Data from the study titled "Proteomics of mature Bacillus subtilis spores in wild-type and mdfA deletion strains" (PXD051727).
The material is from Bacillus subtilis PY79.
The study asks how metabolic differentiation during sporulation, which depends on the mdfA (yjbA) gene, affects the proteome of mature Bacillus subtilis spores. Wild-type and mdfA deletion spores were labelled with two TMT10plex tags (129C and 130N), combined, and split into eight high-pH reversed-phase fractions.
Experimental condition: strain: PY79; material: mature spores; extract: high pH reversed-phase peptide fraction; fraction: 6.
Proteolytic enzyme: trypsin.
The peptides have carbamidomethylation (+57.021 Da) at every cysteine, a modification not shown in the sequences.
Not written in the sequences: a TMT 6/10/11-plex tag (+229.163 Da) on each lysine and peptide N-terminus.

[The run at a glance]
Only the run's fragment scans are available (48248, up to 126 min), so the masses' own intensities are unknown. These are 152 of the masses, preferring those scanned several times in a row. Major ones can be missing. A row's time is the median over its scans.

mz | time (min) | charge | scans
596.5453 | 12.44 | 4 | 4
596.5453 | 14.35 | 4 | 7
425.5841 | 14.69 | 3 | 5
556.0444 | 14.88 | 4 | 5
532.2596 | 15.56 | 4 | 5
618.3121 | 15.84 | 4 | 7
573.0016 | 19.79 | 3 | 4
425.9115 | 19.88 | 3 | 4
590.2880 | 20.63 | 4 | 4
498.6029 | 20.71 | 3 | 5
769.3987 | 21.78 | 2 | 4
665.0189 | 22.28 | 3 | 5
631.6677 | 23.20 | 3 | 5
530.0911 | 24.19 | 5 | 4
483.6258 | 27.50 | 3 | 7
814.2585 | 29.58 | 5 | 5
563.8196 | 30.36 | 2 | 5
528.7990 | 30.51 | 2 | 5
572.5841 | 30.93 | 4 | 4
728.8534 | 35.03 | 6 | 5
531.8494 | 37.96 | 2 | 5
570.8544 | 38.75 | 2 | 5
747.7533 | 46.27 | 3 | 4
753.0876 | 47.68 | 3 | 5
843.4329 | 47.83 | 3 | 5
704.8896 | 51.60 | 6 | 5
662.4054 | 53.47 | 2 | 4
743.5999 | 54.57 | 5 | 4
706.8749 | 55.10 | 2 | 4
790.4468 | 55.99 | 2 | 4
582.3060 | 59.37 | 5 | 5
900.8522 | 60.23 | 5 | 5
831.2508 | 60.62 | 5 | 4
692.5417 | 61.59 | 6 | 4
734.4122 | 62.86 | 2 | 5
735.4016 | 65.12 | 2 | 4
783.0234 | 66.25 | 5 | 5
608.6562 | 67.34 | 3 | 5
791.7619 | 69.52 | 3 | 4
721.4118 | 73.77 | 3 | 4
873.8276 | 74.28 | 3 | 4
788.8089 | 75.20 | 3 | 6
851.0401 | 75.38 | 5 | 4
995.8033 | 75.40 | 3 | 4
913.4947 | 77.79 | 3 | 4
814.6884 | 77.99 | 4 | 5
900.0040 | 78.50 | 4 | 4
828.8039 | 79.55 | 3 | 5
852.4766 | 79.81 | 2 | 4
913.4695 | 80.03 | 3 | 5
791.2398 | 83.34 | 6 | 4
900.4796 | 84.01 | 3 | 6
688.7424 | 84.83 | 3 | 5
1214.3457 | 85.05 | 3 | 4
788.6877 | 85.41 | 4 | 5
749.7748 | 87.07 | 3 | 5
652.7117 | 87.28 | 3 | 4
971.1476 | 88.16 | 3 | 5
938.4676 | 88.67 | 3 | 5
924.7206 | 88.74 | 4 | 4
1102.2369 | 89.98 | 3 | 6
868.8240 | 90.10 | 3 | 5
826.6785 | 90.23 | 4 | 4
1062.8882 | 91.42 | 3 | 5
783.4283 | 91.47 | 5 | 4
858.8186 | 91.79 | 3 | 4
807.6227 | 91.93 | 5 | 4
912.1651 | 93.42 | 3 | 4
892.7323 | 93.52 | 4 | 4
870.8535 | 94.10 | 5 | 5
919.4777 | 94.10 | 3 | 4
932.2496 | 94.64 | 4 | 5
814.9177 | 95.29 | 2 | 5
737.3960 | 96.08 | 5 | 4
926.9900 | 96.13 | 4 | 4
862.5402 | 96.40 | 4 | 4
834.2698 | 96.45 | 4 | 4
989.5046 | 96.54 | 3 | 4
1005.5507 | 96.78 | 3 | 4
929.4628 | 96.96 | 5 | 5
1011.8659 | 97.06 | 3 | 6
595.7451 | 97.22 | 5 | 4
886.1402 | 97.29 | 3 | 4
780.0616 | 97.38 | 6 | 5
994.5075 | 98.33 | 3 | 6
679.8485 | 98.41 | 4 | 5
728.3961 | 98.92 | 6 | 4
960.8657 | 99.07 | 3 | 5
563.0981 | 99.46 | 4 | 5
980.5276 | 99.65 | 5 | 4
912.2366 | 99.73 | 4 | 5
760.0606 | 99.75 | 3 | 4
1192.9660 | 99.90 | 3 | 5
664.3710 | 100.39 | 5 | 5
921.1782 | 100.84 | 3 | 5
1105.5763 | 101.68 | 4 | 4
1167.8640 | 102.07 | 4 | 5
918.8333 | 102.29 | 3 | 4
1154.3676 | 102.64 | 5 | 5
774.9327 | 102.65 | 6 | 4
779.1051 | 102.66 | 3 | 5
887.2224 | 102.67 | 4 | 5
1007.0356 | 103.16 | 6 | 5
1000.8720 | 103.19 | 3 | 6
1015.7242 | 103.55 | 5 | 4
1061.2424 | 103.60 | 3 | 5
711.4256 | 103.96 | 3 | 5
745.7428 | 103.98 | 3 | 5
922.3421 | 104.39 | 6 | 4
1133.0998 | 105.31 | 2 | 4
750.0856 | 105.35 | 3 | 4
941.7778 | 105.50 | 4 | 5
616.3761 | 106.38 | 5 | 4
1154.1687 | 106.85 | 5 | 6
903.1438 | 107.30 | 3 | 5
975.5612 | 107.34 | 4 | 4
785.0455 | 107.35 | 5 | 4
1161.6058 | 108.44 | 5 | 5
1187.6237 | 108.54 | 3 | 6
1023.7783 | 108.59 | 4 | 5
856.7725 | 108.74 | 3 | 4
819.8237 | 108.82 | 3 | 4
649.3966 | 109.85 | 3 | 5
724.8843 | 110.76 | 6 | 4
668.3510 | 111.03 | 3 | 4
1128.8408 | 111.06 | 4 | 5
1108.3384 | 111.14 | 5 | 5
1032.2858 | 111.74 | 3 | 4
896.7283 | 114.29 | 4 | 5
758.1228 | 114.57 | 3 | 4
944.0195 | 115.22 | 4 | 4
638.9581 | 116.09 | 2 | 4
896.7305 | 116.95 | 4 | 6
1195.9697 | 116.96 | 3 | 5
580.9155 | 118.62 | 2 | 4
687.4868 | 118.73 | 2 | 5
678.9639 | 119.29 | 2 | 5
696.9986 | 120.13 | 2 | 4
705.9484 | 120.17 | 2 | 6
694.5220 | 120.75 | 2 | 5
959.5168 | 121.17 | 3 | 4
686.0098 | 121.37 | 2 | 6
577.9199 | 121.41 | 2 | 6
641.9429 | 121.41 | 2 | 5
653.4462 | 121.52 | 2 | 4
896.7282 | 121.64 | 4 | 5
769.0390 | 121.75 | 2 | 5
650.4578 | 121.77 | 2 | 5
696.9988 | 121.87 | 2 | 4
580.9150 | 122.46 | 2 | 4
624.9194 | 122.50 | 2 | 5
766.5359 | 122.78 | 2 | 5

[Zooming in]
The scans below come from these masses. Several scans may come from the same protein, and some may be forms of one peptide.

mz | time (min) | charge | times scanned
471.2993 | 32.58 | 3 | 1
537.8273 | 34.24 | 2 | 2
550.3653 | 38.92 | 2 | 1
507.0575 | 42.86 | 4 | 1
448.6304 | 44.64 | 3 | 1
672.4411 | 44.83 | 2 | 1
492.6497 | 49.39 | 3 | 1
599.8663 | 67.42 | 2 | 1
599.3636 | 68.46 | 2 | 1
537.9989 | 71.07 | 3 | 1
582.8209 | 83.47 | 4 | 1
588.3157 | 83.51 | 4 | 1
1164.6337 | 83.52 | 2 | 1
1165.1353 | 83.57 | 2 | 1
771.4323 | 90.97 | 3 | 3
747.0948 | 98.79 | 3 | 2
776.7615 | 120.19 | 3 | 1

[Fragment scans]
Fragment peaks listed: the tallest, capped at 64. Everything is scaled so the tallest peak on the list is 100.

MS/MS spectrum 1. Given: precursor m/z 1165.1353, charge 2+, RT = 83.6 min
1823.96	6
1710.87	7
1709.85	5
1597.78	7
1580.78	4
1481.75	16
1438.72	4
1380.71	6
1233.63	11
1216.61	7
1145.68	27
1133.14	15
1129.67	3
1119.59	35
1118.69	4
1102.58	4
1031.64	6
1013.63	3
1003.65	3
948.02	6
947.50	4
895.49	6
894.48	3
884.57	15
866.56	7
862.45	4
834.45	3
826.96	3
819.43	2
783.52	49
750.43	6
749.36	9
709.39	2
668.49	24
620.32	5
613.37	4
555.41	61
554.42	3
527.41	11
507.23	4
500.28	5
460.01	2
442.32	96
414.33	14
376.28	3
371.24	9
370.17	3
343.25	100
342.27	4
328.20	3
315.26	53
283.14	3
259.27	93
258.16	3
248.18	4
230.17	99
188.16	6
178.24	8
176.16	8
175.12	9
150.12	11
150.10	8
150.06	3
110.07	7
Peak identities: y1 = 175.12, b1 = 343.25, b2 = 442.32, b3 = 555.41, b4 = 668.49, b5 = 783.52, b6 = 884.57, b7 = 1031.64, b8 = 1145.68, y2-64 = 258.16, y3-64 = 371.24, y4-64 = 500.28, y5-64 = 613.37, y6-64 = 750.43, y8-64 = 894.48, y10-64 = 1119.59, y11-64 = 1233.63, y12-64 = 1380.71, y13-64 = 1481.75, y15-64 = 1709.85, b6-18 = 866.56, b7-18 = 1013.63, a1 = 315.26, a2 = 414.33, a3 = 527.41, int PQG = 283.14, int PQGS = 370.17, int PQGSH = 507.23, int PQGSHL = 620.32, imm. H = 110.07, intact tag = 230.17, y8-64 iso1 = 895.49, y15-64 iso1 = 1710.87
Best candidate: IVILDTFNPQGSHLEIM(ox)R via the M+1 peak
Probability correct: 95%

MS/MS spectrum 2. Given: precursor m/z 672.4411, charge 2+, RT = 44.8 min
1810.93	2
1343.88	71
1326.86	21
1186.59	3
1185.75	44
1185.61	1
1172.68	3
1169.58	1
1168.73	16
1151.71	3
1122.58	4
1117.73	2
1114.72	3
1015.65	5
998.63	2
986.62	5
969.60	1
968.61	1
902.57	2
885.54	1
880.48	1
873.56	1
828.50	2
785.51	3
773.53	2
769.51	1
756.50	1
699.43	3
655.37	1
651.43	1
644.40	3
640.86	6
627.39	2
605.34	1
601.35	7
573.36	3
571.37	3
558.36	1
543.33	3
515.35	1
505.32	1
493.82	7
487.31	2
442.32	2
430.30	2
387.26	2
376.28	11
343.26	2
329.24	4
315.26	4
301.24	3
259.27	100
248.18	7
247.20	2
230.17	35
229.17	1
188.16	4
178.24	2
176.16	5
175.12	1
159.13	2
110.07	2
Peak identities: y1 = 376.28, y4 = 773.53, y4^2 = 387.26, y5 = 902.57, y6 = 1015.65, b1 = 329.24, b2 = 442.32, b3 = 571.37, b4 = 699.43, b6 = 968.61, y2-17 = 515.35, y4-17 = 756.50, y5-17 = 885.54, y6-17 = 998.63, a1 = 301.24, precursor = 1343.88, intact tag = 230.17
Best candidate: VLEQIRK
Probability correct: 90%

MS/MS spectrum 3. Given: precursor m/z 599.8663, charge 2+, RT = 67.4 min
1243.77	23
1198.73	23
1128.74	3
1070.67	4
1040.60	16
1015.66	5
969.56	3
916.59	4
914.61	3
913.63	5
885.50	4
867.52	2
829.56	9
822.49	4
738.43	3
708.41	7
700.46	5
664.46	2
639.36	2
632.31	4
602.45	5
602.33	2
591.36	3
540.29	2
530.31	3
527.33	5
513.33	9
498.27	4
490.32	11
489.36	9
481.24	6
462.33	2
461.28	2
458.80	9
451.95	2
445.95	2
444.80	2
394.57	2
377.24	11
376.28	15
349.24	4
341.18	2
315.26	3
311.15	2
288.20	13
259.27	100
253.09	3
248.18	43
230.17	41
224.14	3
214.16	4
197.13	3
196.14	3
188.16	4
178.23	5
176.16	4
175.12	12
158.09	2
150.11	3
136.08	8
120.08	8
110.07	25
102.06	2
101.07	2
Peak identities: y1 = 175.12, y4 = 498.27, y6 = 708.41, b1 = 377.24, b2 = 490.32, b4 = 700.46, y1-17 = 158.09, y4-17 = 481.24, a1 = 349.24, a2 = 462.33, imm. E = 102.06, imm. F = 120.08, intact tag = 230.17
Best candidate: FIPLPPER via the M+1 peak
Probability correct: 50%

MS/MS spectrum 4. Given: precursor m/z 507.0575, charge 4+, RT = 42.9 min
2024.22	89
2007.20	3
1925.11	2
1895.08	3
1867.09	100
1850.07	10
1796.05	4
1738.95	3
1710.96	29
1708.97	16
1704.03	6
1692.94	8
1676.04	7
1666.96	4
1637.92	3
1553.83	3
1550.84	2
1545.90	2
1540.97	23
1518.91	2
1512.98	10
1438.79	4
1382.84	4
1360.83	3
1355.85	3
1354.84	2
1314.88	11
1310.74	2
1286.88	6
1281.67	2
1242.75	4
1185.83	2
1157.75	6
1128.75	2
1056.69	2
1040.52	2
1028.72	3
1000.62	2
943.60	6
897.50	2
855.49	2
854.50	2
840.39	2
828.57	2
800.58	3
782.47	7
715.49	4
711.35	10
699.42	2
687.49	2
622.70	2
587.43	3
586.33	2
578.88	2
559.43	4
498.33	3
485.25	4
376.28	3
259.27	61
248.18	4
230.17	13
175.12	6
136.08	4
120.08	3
Peak identities: y1 = 175.12, y3 = 485.25, y5 = 711.35, y6 = 840.39, y8 = 1310.74, y9 = 1438.79, b1 = 587.43, b2 = 715.49, b3 = 828.57, b4 = 1185.83, b5 = 1314.88, b7 = 1540.97, b8 = 1704.03, a1 = 559.43, a2 = 687.49, a3 = 800.58, a5 = 1286.88, a7 = 1512.98, a8 = 1676.04, imm. F = 120.08, imm. Y = 136.08, intact tag = 230.17
Best candidate: KQIKEPEYFR
Probability correct: 99%

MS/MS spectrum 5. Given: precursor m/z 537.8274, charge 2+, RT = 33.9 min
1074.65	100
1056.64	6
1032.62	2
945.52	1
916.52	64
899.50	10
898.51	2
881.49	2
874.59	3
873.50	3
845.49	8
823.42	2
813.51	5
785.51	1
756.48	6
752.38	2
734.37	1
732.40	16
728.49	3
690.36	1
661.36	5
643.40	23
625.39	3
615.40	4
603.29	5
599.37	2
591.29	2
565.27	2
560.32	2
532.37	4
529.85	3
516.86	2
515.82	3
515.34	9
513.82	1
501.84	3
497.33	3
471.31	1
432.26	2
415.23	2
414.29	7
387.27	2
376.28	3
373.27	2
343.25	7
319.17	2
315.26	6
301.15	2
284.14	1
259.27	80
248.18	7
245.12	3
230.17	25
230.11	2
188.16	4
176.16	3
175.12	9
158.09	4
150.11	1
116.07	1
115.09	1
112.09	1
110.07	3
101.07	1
Peak identities: y1 = 175.12, y3 = 319.17, y4 = 432.26, y5 = 560.32, y6 = 661.36, y7 = 732.40, b1 = 343.25, b2 = 414.29, b3 = 515.34, b4 = 643.40, b5 = 756.48, b6 = 813.51, y1-17 = 158.09, y2-17 = 245.12, y4-17 = 415.23, b3-18 = 497.33, b4-18 = 625.39, a1 = 315.26, a4 = 615.40, a5 = 728.49, a6 = 785.51, precursor = 1074.65, int ATQ = 301.15, imm. Q = 101.07, imm. R-17 = 112.09, intact tag = 230.17
Best candidate: LATQIGSR
Probability correct: 99%

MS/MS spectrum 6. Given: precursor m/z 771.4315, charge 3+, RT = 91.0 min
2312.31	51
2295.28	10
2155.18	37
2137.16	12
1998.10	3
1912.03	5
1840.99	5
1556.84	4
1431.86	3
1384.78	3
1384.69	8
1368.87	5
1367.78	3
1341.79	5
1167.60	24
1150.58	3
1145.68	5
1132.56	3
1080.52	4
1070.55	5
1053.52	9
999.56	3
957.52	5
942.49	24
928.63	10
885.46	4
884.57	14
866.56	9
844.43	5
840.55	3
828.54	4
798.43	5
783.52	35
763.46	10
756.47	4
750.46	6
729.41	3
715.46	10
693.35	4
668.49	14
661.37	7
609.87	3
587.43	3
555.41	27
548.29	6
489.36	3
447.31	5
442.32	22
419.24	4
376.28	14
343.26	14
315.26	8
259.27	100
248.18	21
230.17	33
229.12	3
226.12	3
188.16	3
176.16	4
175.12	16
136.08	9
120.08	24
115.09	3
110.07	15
Peak identities: y1 = 175.12, y3 = 419.24, y4 = 548.29, y5 = 661.37, y6 = 798.43, y7 = 885.46, y8 = 942.49, y9 = 1070.55, y10 = 1167.60, b1 = 343.26, b2 = 442.32, b3 = 555.41, b4 = 668.49, b5 = 783.52, b6 = 884.57, b8 = 1145.68, y9-17 = 1053.52, y10-17 = 1150.58, b6-18 = 866.56, a1 = 315.26, int PQ = 226.12, int LD = 229.12, imm. H = 110.07, imm. F = 120.08, intact tag = 230.17
Best candidate: IVILDTFNPQGSHLEIMR
Probability correct: 90%

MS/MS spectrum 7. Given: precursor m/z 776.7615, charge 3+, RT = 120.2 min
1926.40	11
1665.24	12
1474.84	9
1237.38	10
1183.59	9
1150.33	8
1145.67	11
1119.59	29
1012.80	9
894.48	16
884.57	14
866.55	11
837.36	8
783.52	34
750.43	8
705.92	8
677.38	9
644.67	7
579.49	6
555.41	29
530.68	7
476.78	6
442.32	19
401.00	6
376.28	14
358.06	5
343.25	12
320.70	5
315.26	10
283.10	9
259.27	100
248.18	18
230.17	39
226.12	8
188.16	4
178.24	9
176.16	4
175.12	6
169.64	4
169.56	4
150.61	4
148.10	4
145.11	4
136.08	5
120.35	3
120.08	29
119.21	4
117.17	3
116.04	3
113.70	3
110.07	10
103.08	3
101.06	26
Relative to scan 6, the neutral mass is about 15.99 Da heavier. Shared peaks include scan 6's b1, b2, b3, b5, b6, b8 and y1. Shifted by that mass: scan 6's y10 to 1183.59.
Peak identities: y1 = 175.12, y10 = 1183.59, b1 = 343.25, b2 = 442.32, b3 = 555.41, b5 = 783.52, b6 = 884.57, b8 = 1145.67, y6-64 = 750.43, y8-64 = 894.48, y10-64 = 1119.59, b6-18 = 866.55, a1 = 315.26, imm. H = 110.07, imm. F = 120.08, intact tag = 230.17
Best candidate: IVILDTFNPQGSHLEIM(ox)R
Probability correct: 90%

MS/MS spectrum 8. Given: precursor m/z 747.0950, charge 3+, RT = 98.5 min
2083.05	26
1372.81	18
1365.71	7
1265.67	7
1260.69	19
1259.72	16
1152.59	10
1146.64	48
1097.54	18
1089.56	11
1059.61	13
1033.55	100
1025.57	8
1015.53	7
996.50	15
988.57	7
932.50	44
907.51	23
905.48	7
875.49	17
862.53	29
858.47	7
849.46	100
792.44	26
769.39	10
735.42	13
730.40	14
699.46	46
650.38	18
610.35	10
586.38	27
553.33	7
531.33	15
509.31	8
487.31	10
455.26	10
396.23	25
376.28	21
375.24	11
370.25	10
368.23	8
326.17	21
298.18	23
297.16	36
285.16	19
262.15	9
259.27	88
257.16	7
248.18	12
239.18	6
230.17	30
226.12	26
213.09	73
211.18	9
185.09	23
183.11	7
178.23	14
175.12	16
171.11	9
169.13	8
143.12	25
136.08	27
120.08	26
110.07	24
Peak identities: y1 = 175.12, y4 = 553.33, y5 = 610.35, y8 = 907.51, b3 = 487.31, b4 = 586.38, b5 = 699.46, b6 = 862.53, int PSI = 298.18, imm. H = 110.07, imm. Y = 136.08, intact tag = 230.17
Best candidate: LSGVLYILDEPSIGLHQR
Probability correct: 99%

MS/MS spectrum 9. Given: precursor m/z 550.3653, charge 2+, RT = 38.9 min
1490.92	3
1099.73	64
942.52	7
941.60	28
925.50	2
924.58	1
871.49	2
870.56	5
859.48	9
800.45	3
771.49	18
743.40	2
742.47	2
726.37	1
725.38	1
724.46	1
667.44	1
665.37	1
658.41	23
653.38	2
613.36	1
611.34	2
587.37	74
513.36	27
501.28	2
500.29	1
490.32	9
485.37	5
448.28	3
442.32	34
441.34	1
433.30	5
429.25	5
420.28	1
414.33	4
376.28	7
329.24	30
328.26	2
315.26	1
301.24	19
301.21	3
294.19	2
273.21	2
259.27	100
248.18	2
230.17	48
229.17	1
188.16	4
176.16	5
Peak identities: y1 = 376.28, y2 = 433.30, y3 = 490.32, y4 = 587.37, y4^2 = 294.19, y5 = 658.41, y6 = 771.49, b1 = 329.24, b2 = 442.32, b3 = 513.36, b5 = 667.44, b6 = 724.46, a1 = 301.24, a2 = 414.33, a3 = 485.37, precursor = 1099.73, intact tag = 230.17
Best candidate: VLAPGGK
Probability correct: 99%

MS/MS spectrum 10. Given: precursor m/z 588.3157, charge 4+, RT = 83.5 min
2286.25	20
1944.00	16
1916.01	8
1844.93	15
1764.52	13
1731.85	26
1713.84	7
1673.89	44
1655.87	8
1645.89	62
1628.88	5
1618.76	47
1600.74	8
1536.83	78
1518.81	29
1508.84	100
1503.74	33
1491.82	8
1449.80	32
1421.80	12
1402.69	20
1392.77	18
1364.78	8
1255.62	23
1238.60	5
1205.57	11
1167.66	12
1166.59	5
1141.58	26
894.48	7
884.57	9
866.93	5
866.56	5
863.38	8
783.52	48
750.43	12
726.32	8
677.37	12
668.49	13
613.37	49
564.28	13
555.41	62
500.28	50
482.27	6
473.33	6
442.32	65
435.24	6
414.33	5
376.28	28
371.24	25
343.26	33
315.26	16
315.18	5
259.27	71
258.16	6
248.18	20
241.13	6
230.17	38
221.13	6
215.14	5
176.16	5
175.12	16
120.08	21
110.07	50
Peak identities: no ion series assigned
Best candidate: none found

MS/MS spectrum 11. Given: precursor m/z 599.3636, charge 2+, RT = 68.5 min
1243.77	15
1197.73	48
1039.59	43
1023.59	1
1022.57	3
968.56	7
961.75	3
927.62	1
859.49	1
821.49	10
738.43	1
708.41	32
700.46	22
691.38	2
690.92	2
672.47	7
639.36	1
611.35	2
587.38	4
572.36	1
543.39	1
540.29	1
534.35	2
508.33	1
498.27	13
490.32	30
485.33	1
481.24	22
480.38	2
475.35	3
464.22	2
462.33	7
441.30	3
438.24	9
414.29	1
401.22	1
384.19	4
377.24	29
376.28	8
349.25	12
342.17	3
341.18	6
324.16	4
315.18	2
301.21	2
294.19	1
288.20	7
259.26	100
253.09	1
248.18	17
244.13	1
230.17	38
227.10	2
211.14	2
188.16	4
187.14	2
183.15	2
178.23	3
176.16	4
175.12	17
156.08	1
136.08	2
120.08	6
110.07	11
Peak identities: y1 = 175.12, y3 = 401.22, y4 = 498.27, y5 = 611.35, y6 = 708.41, y7 = 821.49, b1 = 377.24, b2 = 490.32, b3 = 587.38, b4 = 700.46, y3-17 = 384.19, y4-17 = 481.24, y6-17 = 691.38, a1 = 349.25, a2 = 462.33, a4 = 672.47, precursor = 1197.73, int PPE = 324.16, imm. F = 120.08, intact tag = 230.17
Best candidate: FIPLPPER
Probability correct: 99%

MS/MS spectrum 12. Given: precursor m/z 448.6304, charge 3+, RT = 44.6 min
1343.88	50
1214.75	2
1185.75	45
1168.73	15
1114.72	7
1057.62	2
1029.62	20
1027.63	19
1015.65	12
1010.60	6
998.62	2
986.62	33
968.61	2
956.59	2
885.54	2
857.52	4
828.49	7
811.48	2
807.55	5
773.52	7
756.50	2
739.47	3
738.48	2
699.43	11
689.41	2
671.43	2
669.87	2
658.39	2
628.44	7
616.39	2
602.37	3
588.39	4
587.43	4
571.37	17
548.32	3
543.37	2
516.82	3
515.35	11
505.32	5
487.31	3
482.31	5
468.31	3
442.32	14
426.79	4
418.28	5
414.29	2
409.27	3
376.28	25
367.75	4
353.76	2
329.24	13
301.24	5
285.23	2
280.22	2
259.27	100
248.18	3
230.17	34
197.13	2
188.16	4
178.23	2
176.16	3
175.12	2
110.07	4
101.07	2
Same neutral mass as scan 2, in a different charge state and at about the same time. Shared peaks include that scan's b1, b2, b3, b4, b6, y1, y4 and y6.
Peak identities: y1 = 376.28, y4 = 773.52, y6 = 1015.65, b1 = 329.24, b2 = 442.32, b3 = 571.37, b4 = 699.43, b6 = 968.61, y2-17 = 515.35, y3-17 = 628.44, y4-17 = 756.50, y5-17 = 885.54, y6-17 = 998.62, a1 = 301.24, a3 = 543.37, a4 = 671.43, precursor = 1343.88, imm. Q = 101.07, intact tag = 230.17
Best candidate: VLEQIRK
Probability correct: 99%

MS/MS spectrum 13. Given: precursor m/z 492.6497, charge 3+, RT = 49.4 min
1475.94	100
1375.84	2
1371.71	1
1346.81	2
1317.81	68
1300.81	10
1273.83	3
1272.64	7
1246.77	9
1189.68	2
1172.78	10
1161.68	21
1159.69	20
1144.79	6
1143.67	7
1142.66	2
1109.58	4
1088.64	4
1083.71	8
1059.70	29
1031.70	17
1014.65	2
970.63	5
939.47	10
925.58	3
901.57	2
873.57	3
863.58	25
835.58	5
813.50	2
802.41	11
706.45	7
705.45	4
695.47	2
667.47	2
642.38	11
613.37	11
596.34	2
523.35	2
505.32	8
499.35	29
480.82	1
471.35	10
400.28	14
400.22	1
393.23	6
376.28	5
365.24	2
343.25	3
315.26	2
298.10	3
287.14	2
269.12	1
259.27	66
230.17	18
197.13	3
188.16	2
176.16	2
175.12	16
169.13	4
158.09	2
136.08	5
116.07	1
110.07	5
Peak identities: y1 = 175.12, y5 = 613.37, y6 = 970.63, y7 = 1083.71, b1 = 393.23, b3 = 863.58, b4^2 = 480.82, b5 = 1059.70, b6 = 1172.78, y1-17 = 158.09, y2-17 = 287.14, y3-17 = 400.22, y5-17 = 596.34, a1 = 365.24, a3 = 835.58, a5 = 1031.70, a6 = 1144.79, precursor = 1475.94, imm. Y = 136.08, intact tag = 230.17
Best candidate: YLKPVIER
Probability correct: 99%

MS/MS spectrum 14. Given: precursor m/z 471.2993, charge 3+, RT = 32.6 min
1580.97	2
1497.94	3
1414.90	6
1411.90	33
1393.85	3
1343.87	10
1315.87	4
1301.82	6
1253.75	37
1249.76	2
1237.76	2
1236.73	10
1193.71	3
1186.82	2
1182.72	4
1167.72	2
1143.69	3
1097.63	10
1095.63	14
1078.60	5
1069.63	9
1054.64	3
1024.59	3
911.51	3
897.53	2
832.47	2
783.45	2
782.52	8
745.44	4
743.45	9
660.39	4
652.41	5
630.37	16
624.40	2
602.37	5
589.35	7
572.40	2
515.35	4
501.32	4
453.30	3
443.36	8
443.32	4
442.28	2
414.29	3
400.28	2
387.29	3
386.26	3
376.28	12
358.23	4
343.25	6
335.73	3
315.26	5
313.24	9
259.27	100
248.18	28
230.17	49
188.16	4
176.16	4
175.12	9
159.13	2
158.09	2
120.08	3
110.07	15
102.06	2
Peak identities: y1 = 175.12, y4 = 782.52, y7 = 1069.63, b1 = 343.25, b2 = 414.29, b3 = 501.32, b4 = 630.37, b5 = 743.45, y1-17 = 158.09, y2-17 = 515.35, y3-17 = 652.41, a1 = 315.26, a4 = 602.37, imm. E = 102.06, imm. H = 110.07, intact tag = 230.17
Best candidate: LASELHKR
Probability correct: 99%

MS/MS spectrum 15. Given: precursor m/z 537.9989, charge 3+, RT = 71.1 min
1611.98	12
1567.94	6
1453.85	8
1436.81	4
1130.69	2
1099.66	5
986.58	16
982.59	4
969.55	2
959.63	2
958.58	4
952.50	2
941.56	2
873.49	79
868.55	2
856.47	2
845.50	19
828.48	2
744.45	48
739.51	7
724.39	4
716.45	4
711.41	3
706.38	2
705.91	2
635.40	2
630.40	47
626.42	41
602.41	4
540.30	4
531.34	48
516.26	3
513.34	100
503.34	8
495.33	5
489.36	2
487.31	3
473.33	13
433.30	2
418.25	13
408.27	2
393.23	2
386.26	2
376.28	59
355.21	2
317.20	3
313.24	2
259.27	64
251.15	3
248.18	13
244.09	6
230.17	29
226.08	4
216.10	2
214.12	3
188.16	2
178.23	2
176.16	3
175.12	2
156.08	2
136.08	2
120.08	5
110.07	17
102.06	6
Peak identities: y1 = 376.28, y2 = 513.34, y3 = 626.42, y4 = 739.51, y5 = 868.55, y6 = 982.59, b1 = 317.20, b2 = 418.25, b3 = 531.34, b4 = 630.40, b5 = 744.45, b6 = 873.49, b7 = 986.58, b8 = 1099.66, y2-18 = 495.33, b6-17 = 856.47, b7-17 = 969.55, a3 = 503.34, a4 = 602.41, a5 = 716.45, a6 = 845.50, a7 = 958.58, precursor = 1611.98, int VN = 214.12, int NE-28 = 216.10, int NE-18 = 226.08, int NE = 244.09, int LH = 251.15, imm. E = 102.06, imm. H = 110.07, intact tag = 230.17
Best candidate: STLVNEILHK
Probability correct: 99%

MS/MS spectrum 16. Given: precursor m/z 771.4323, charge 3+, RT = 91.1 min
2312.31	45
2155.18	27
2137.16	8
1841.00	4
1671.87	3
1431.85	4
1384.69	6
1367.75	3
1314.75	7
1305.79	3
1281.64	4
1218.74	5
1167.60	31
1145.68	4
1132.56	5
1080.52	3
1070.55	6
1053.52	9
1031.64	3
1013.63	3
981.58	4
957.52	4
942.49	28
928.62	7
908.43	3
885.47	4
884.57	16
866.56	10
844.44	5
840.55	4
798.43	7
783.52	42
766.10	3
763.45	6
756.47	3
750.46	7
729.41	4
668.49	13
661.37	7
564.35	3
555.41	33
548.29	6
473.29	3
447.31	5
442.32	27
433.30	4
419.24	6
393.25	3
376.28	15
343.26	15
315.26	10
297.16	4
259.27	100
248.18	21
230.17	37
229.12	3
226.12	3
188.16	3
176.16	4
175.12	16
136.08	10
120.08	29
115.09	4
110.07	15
Same precursor as scan 6 and at about the same time. Shared peaks include scan 6's y3, y4, y5, y6, y7, y8, y9 and y10.
Peak identities: y1 = 175.12, y3 = 419.24, y4 = 548.29, y5 = 661.37, y6 = 798.43, y7 = 885.47, y8 = 942.49, y9 = 1070.55, y10 = 1167.60, y11 = 1281.64, b1 = 343.26, b2 = 442.32, b3 = 555.41, b4 = 668.49, b5 = 783.52, b6 = 884.57, b7 = 1031.64, b8 = 1145.68, y9-17 = 1053.52, b6-18 = 866.56, b7-18 = 1013.63, a1 = 315.26, int PQ = 226.12, int LD = 229.12, imm. H = 110.07, imm. F = 120.08, intact tag = 230.17
Best candidate: IVILDTFNPQGSHLEIMR
Probability correct: 90%

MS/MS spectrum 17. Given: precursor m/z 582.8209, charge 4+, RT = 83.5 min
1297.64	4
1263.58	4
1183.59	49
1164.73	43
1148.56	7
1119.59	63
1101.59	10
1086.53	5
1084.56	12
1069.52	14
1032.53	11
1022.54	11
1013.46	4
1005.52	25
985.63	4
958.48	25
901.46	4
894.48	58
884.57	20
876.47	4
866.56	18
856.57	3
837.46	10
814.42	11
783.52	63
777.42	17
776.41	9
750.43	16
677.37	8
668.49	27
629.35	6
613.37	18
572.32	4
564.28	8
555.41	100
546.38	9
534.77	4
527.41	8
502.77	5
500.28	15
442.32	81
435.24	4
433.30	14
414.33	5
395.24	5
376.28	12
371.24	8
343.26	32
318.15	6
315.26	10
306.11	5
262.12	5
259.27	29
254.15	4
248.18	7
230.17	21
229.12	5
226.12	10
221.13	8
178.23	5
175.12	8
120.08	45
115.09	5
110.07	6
The same neutral mass as scan 7, at another charge, but 37 min earlier. Recurring here: that scan's b1, b2, b3, b5, b6, y1 and y10.
Peak identities: y1 = 175.12, y3 = 435.24, y4 = 564.28, y5 = 677.37, y6 = 814.42, y7 = 901.46, y8 = 958.48, y9 = 1086.53, y10 = 1183.59, y11 = 1297.64, b1 = 343.26, b2 = 442.32, b3 = 555.41, b4 = 668.49, b5 = 783.52, b6 = 884.57, y3-64 = 371.24, y4-64 = 500.28, y5-64 = 613.37, y6-64 = 750.43, y7-64 = 837.46, y8-64 = 894.48, y9-64 = 1022.54, y9-17 = 1069.52, y9-18^2 = 534.77, y10-64 = 1119.59, b6-18 = 866.56, a1 = 315.26, a2 = 414.33, a3 = 527.41, a6 = 856.57, int PQ = 226.12, int LD = 229.12, int FN = 262.12, imm. H = 110.07, imm. F = 120.08, intact tag = 230.17
Best candidate: IVILDTFNPQGSHLEIM(ox)R
Probability correct: 99%

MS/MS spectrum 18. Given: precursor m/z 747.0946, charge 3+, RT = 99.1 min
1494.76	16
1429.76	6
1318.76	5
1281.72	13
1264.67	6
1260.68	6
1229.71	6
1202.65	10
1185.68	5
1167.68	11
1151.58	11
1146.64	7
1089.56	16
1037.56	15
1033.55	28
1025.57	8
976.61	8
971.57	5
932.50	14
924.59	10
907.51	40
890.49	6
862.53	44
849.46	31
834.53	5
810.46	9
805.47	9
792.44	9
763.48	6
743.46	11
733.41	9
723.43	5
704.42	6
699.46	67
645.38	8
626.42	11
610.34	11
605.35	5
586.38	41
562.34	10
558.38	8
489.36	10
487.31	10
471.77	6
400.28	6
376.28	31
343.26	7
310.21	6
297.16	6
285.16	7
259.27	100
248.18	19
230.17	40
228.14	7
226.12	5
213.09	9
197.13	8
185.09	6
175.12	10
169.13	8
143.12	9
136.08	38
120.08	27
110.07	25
Same precursor as scan 8. Recurring here: that scan's b3, b4, b5, b6, y1, y5 and y8.
Peak identities: y1 = 175.12, y5 = 610.34, y6 = 723.43, y7 = 810.46, y8 = 907.51, y10 = 1151.58, y11 = 1264.67, b1 = 343.26, b3 = 487.31, b4 = 586.38, b5 = 699.46, b6 = 862.53, y8-17 = 890.49, a4 = 558.38, a6 = 834.53, imm. H = 110.07, imm. Y = 136.08, intact tag = 230.17
Best candidate: LSGVLYILDEPSIGLHQR
Probability correct: 99%

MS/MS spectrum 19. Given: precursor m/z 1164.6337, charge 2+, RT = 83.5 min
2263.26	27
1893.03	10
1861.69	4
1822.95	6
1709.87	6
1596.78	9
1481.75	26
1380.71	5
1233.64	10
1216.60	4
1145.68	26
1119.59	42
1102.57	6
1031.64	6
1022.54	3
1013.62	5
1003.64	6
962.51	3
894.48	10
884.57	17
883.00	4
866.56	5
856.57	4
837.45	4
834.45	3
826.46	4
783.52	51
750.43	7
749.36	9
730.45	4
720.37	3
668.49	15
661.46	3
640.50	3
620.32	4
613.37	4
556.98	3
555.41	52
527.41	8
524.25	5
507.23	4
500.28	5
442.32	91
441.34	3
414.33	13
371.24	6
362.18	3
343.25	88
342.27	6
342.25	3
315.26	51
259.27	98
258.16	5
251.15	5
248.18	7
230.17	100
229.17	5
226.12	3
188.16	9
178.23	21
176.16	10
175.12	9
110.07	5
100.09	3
The same neutral mass as scan 17, in a different charge state and at about the same time. Shared peaks include that scan's b1, b2, b3, b4, b5, b6 and y1.
Peak identities: y1 = 175.12, b1 = 343.25, b2 = 442.32, b3 = 555.41, b4 = 668.49, b5 = 783.52, b6 = 884.57, b7 = 1031.64, b8 = 1145.68, b13^2 = 826.46, b14^2 = 883.00, y2-64 = 258.16, y3-64 = 371.24, y4-64 = 500.28, y5-64 = 613.37, y6-64 = 750.43, y7-64 = 837.45, y8-64 = 894.48, y9-64 = 1022.54, y10-64 = 1119.59, y11-64 = 1233.64, y12-64 = 1380.71, y13-64 = 1481.75, y14-64 = 1596.78, y15-64 = 1709.87, y16-64 = 1822.95, b6-18 = 866.56, b7-18 = 1013.62, a1 = 315.26, a2 = 414.33, a3 = 527.41, a4 = 640.50, a6 = 856.57, a7 = 1003.64, int PQ = 226.12, int HL = 251.15, int PQGSH = 507.23, int PQGSHL = 620.32, imm. H = 110.07, intact tag = 230.17
Best candidate: IVILDTFNPQGSHLEIM(ox)R
Probability correct: 99%

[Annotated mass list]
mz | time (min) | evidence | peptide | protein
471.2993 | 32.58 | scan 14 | LASELHKR | uvrA
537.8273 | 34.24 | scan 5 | LATQIGSR | uvrA
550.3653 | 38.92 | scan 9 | VLAPGGK | yxbB
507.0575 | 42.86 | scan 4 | KQIKEPEYFR | yxbB
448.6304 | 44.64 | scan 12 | VLEQIRK | uvrA
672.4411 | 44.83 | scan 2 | VLEQIRK | uvrA
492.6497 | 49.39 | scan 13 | YLKPVIER | uvrA
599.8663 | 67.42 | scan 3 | FIPLPPER via the M+1 peak (uncertain) | uvrA, if the peptide is right
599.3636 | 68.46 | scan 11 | FIPLPPER | uvrA
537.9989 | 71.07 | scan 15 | STLVNEILHK | uvrA
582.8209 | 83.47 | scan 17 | IVILDTFNPQGSHLEIM(ox)R | yxbB
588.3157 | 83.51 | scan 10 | unknown | -
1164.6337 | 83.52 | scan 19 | IVILDTFNPQGSHLEIM(ox)R | yxbB
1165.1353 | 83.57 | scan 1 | IVILDTFNPQGSHLEIM(ox)R via the M+1 peak | yxbB
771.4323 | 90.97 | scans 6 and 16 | IVILDTFNPQGSHLEIMR | yxbB
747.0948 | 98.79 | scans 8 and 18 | LSGVLYILDEPSIGLHQR | uvrA
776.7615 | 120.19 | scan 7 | IVILDTFNPQGSHLEIM(ox)R | yxbB

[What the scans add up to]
- Scans 1, 4, 6, 7, 9, 16, 17 and 19: 3 peptides of Uncharacterized protein YxbB (yxbB, P46326). These scans cover residues 130-164 of its 244 residues.
- Scans 2, 5, 8, 11, 12, 13, 14, 15 and 18: 7 peptides of UvrABC system protein A (uvrA, O34863). These scans cover residues 167-173, 497-522, 597-604, 646-655, 838-845 and 933-940 of its 957 residues. Scan 3 may belong here too.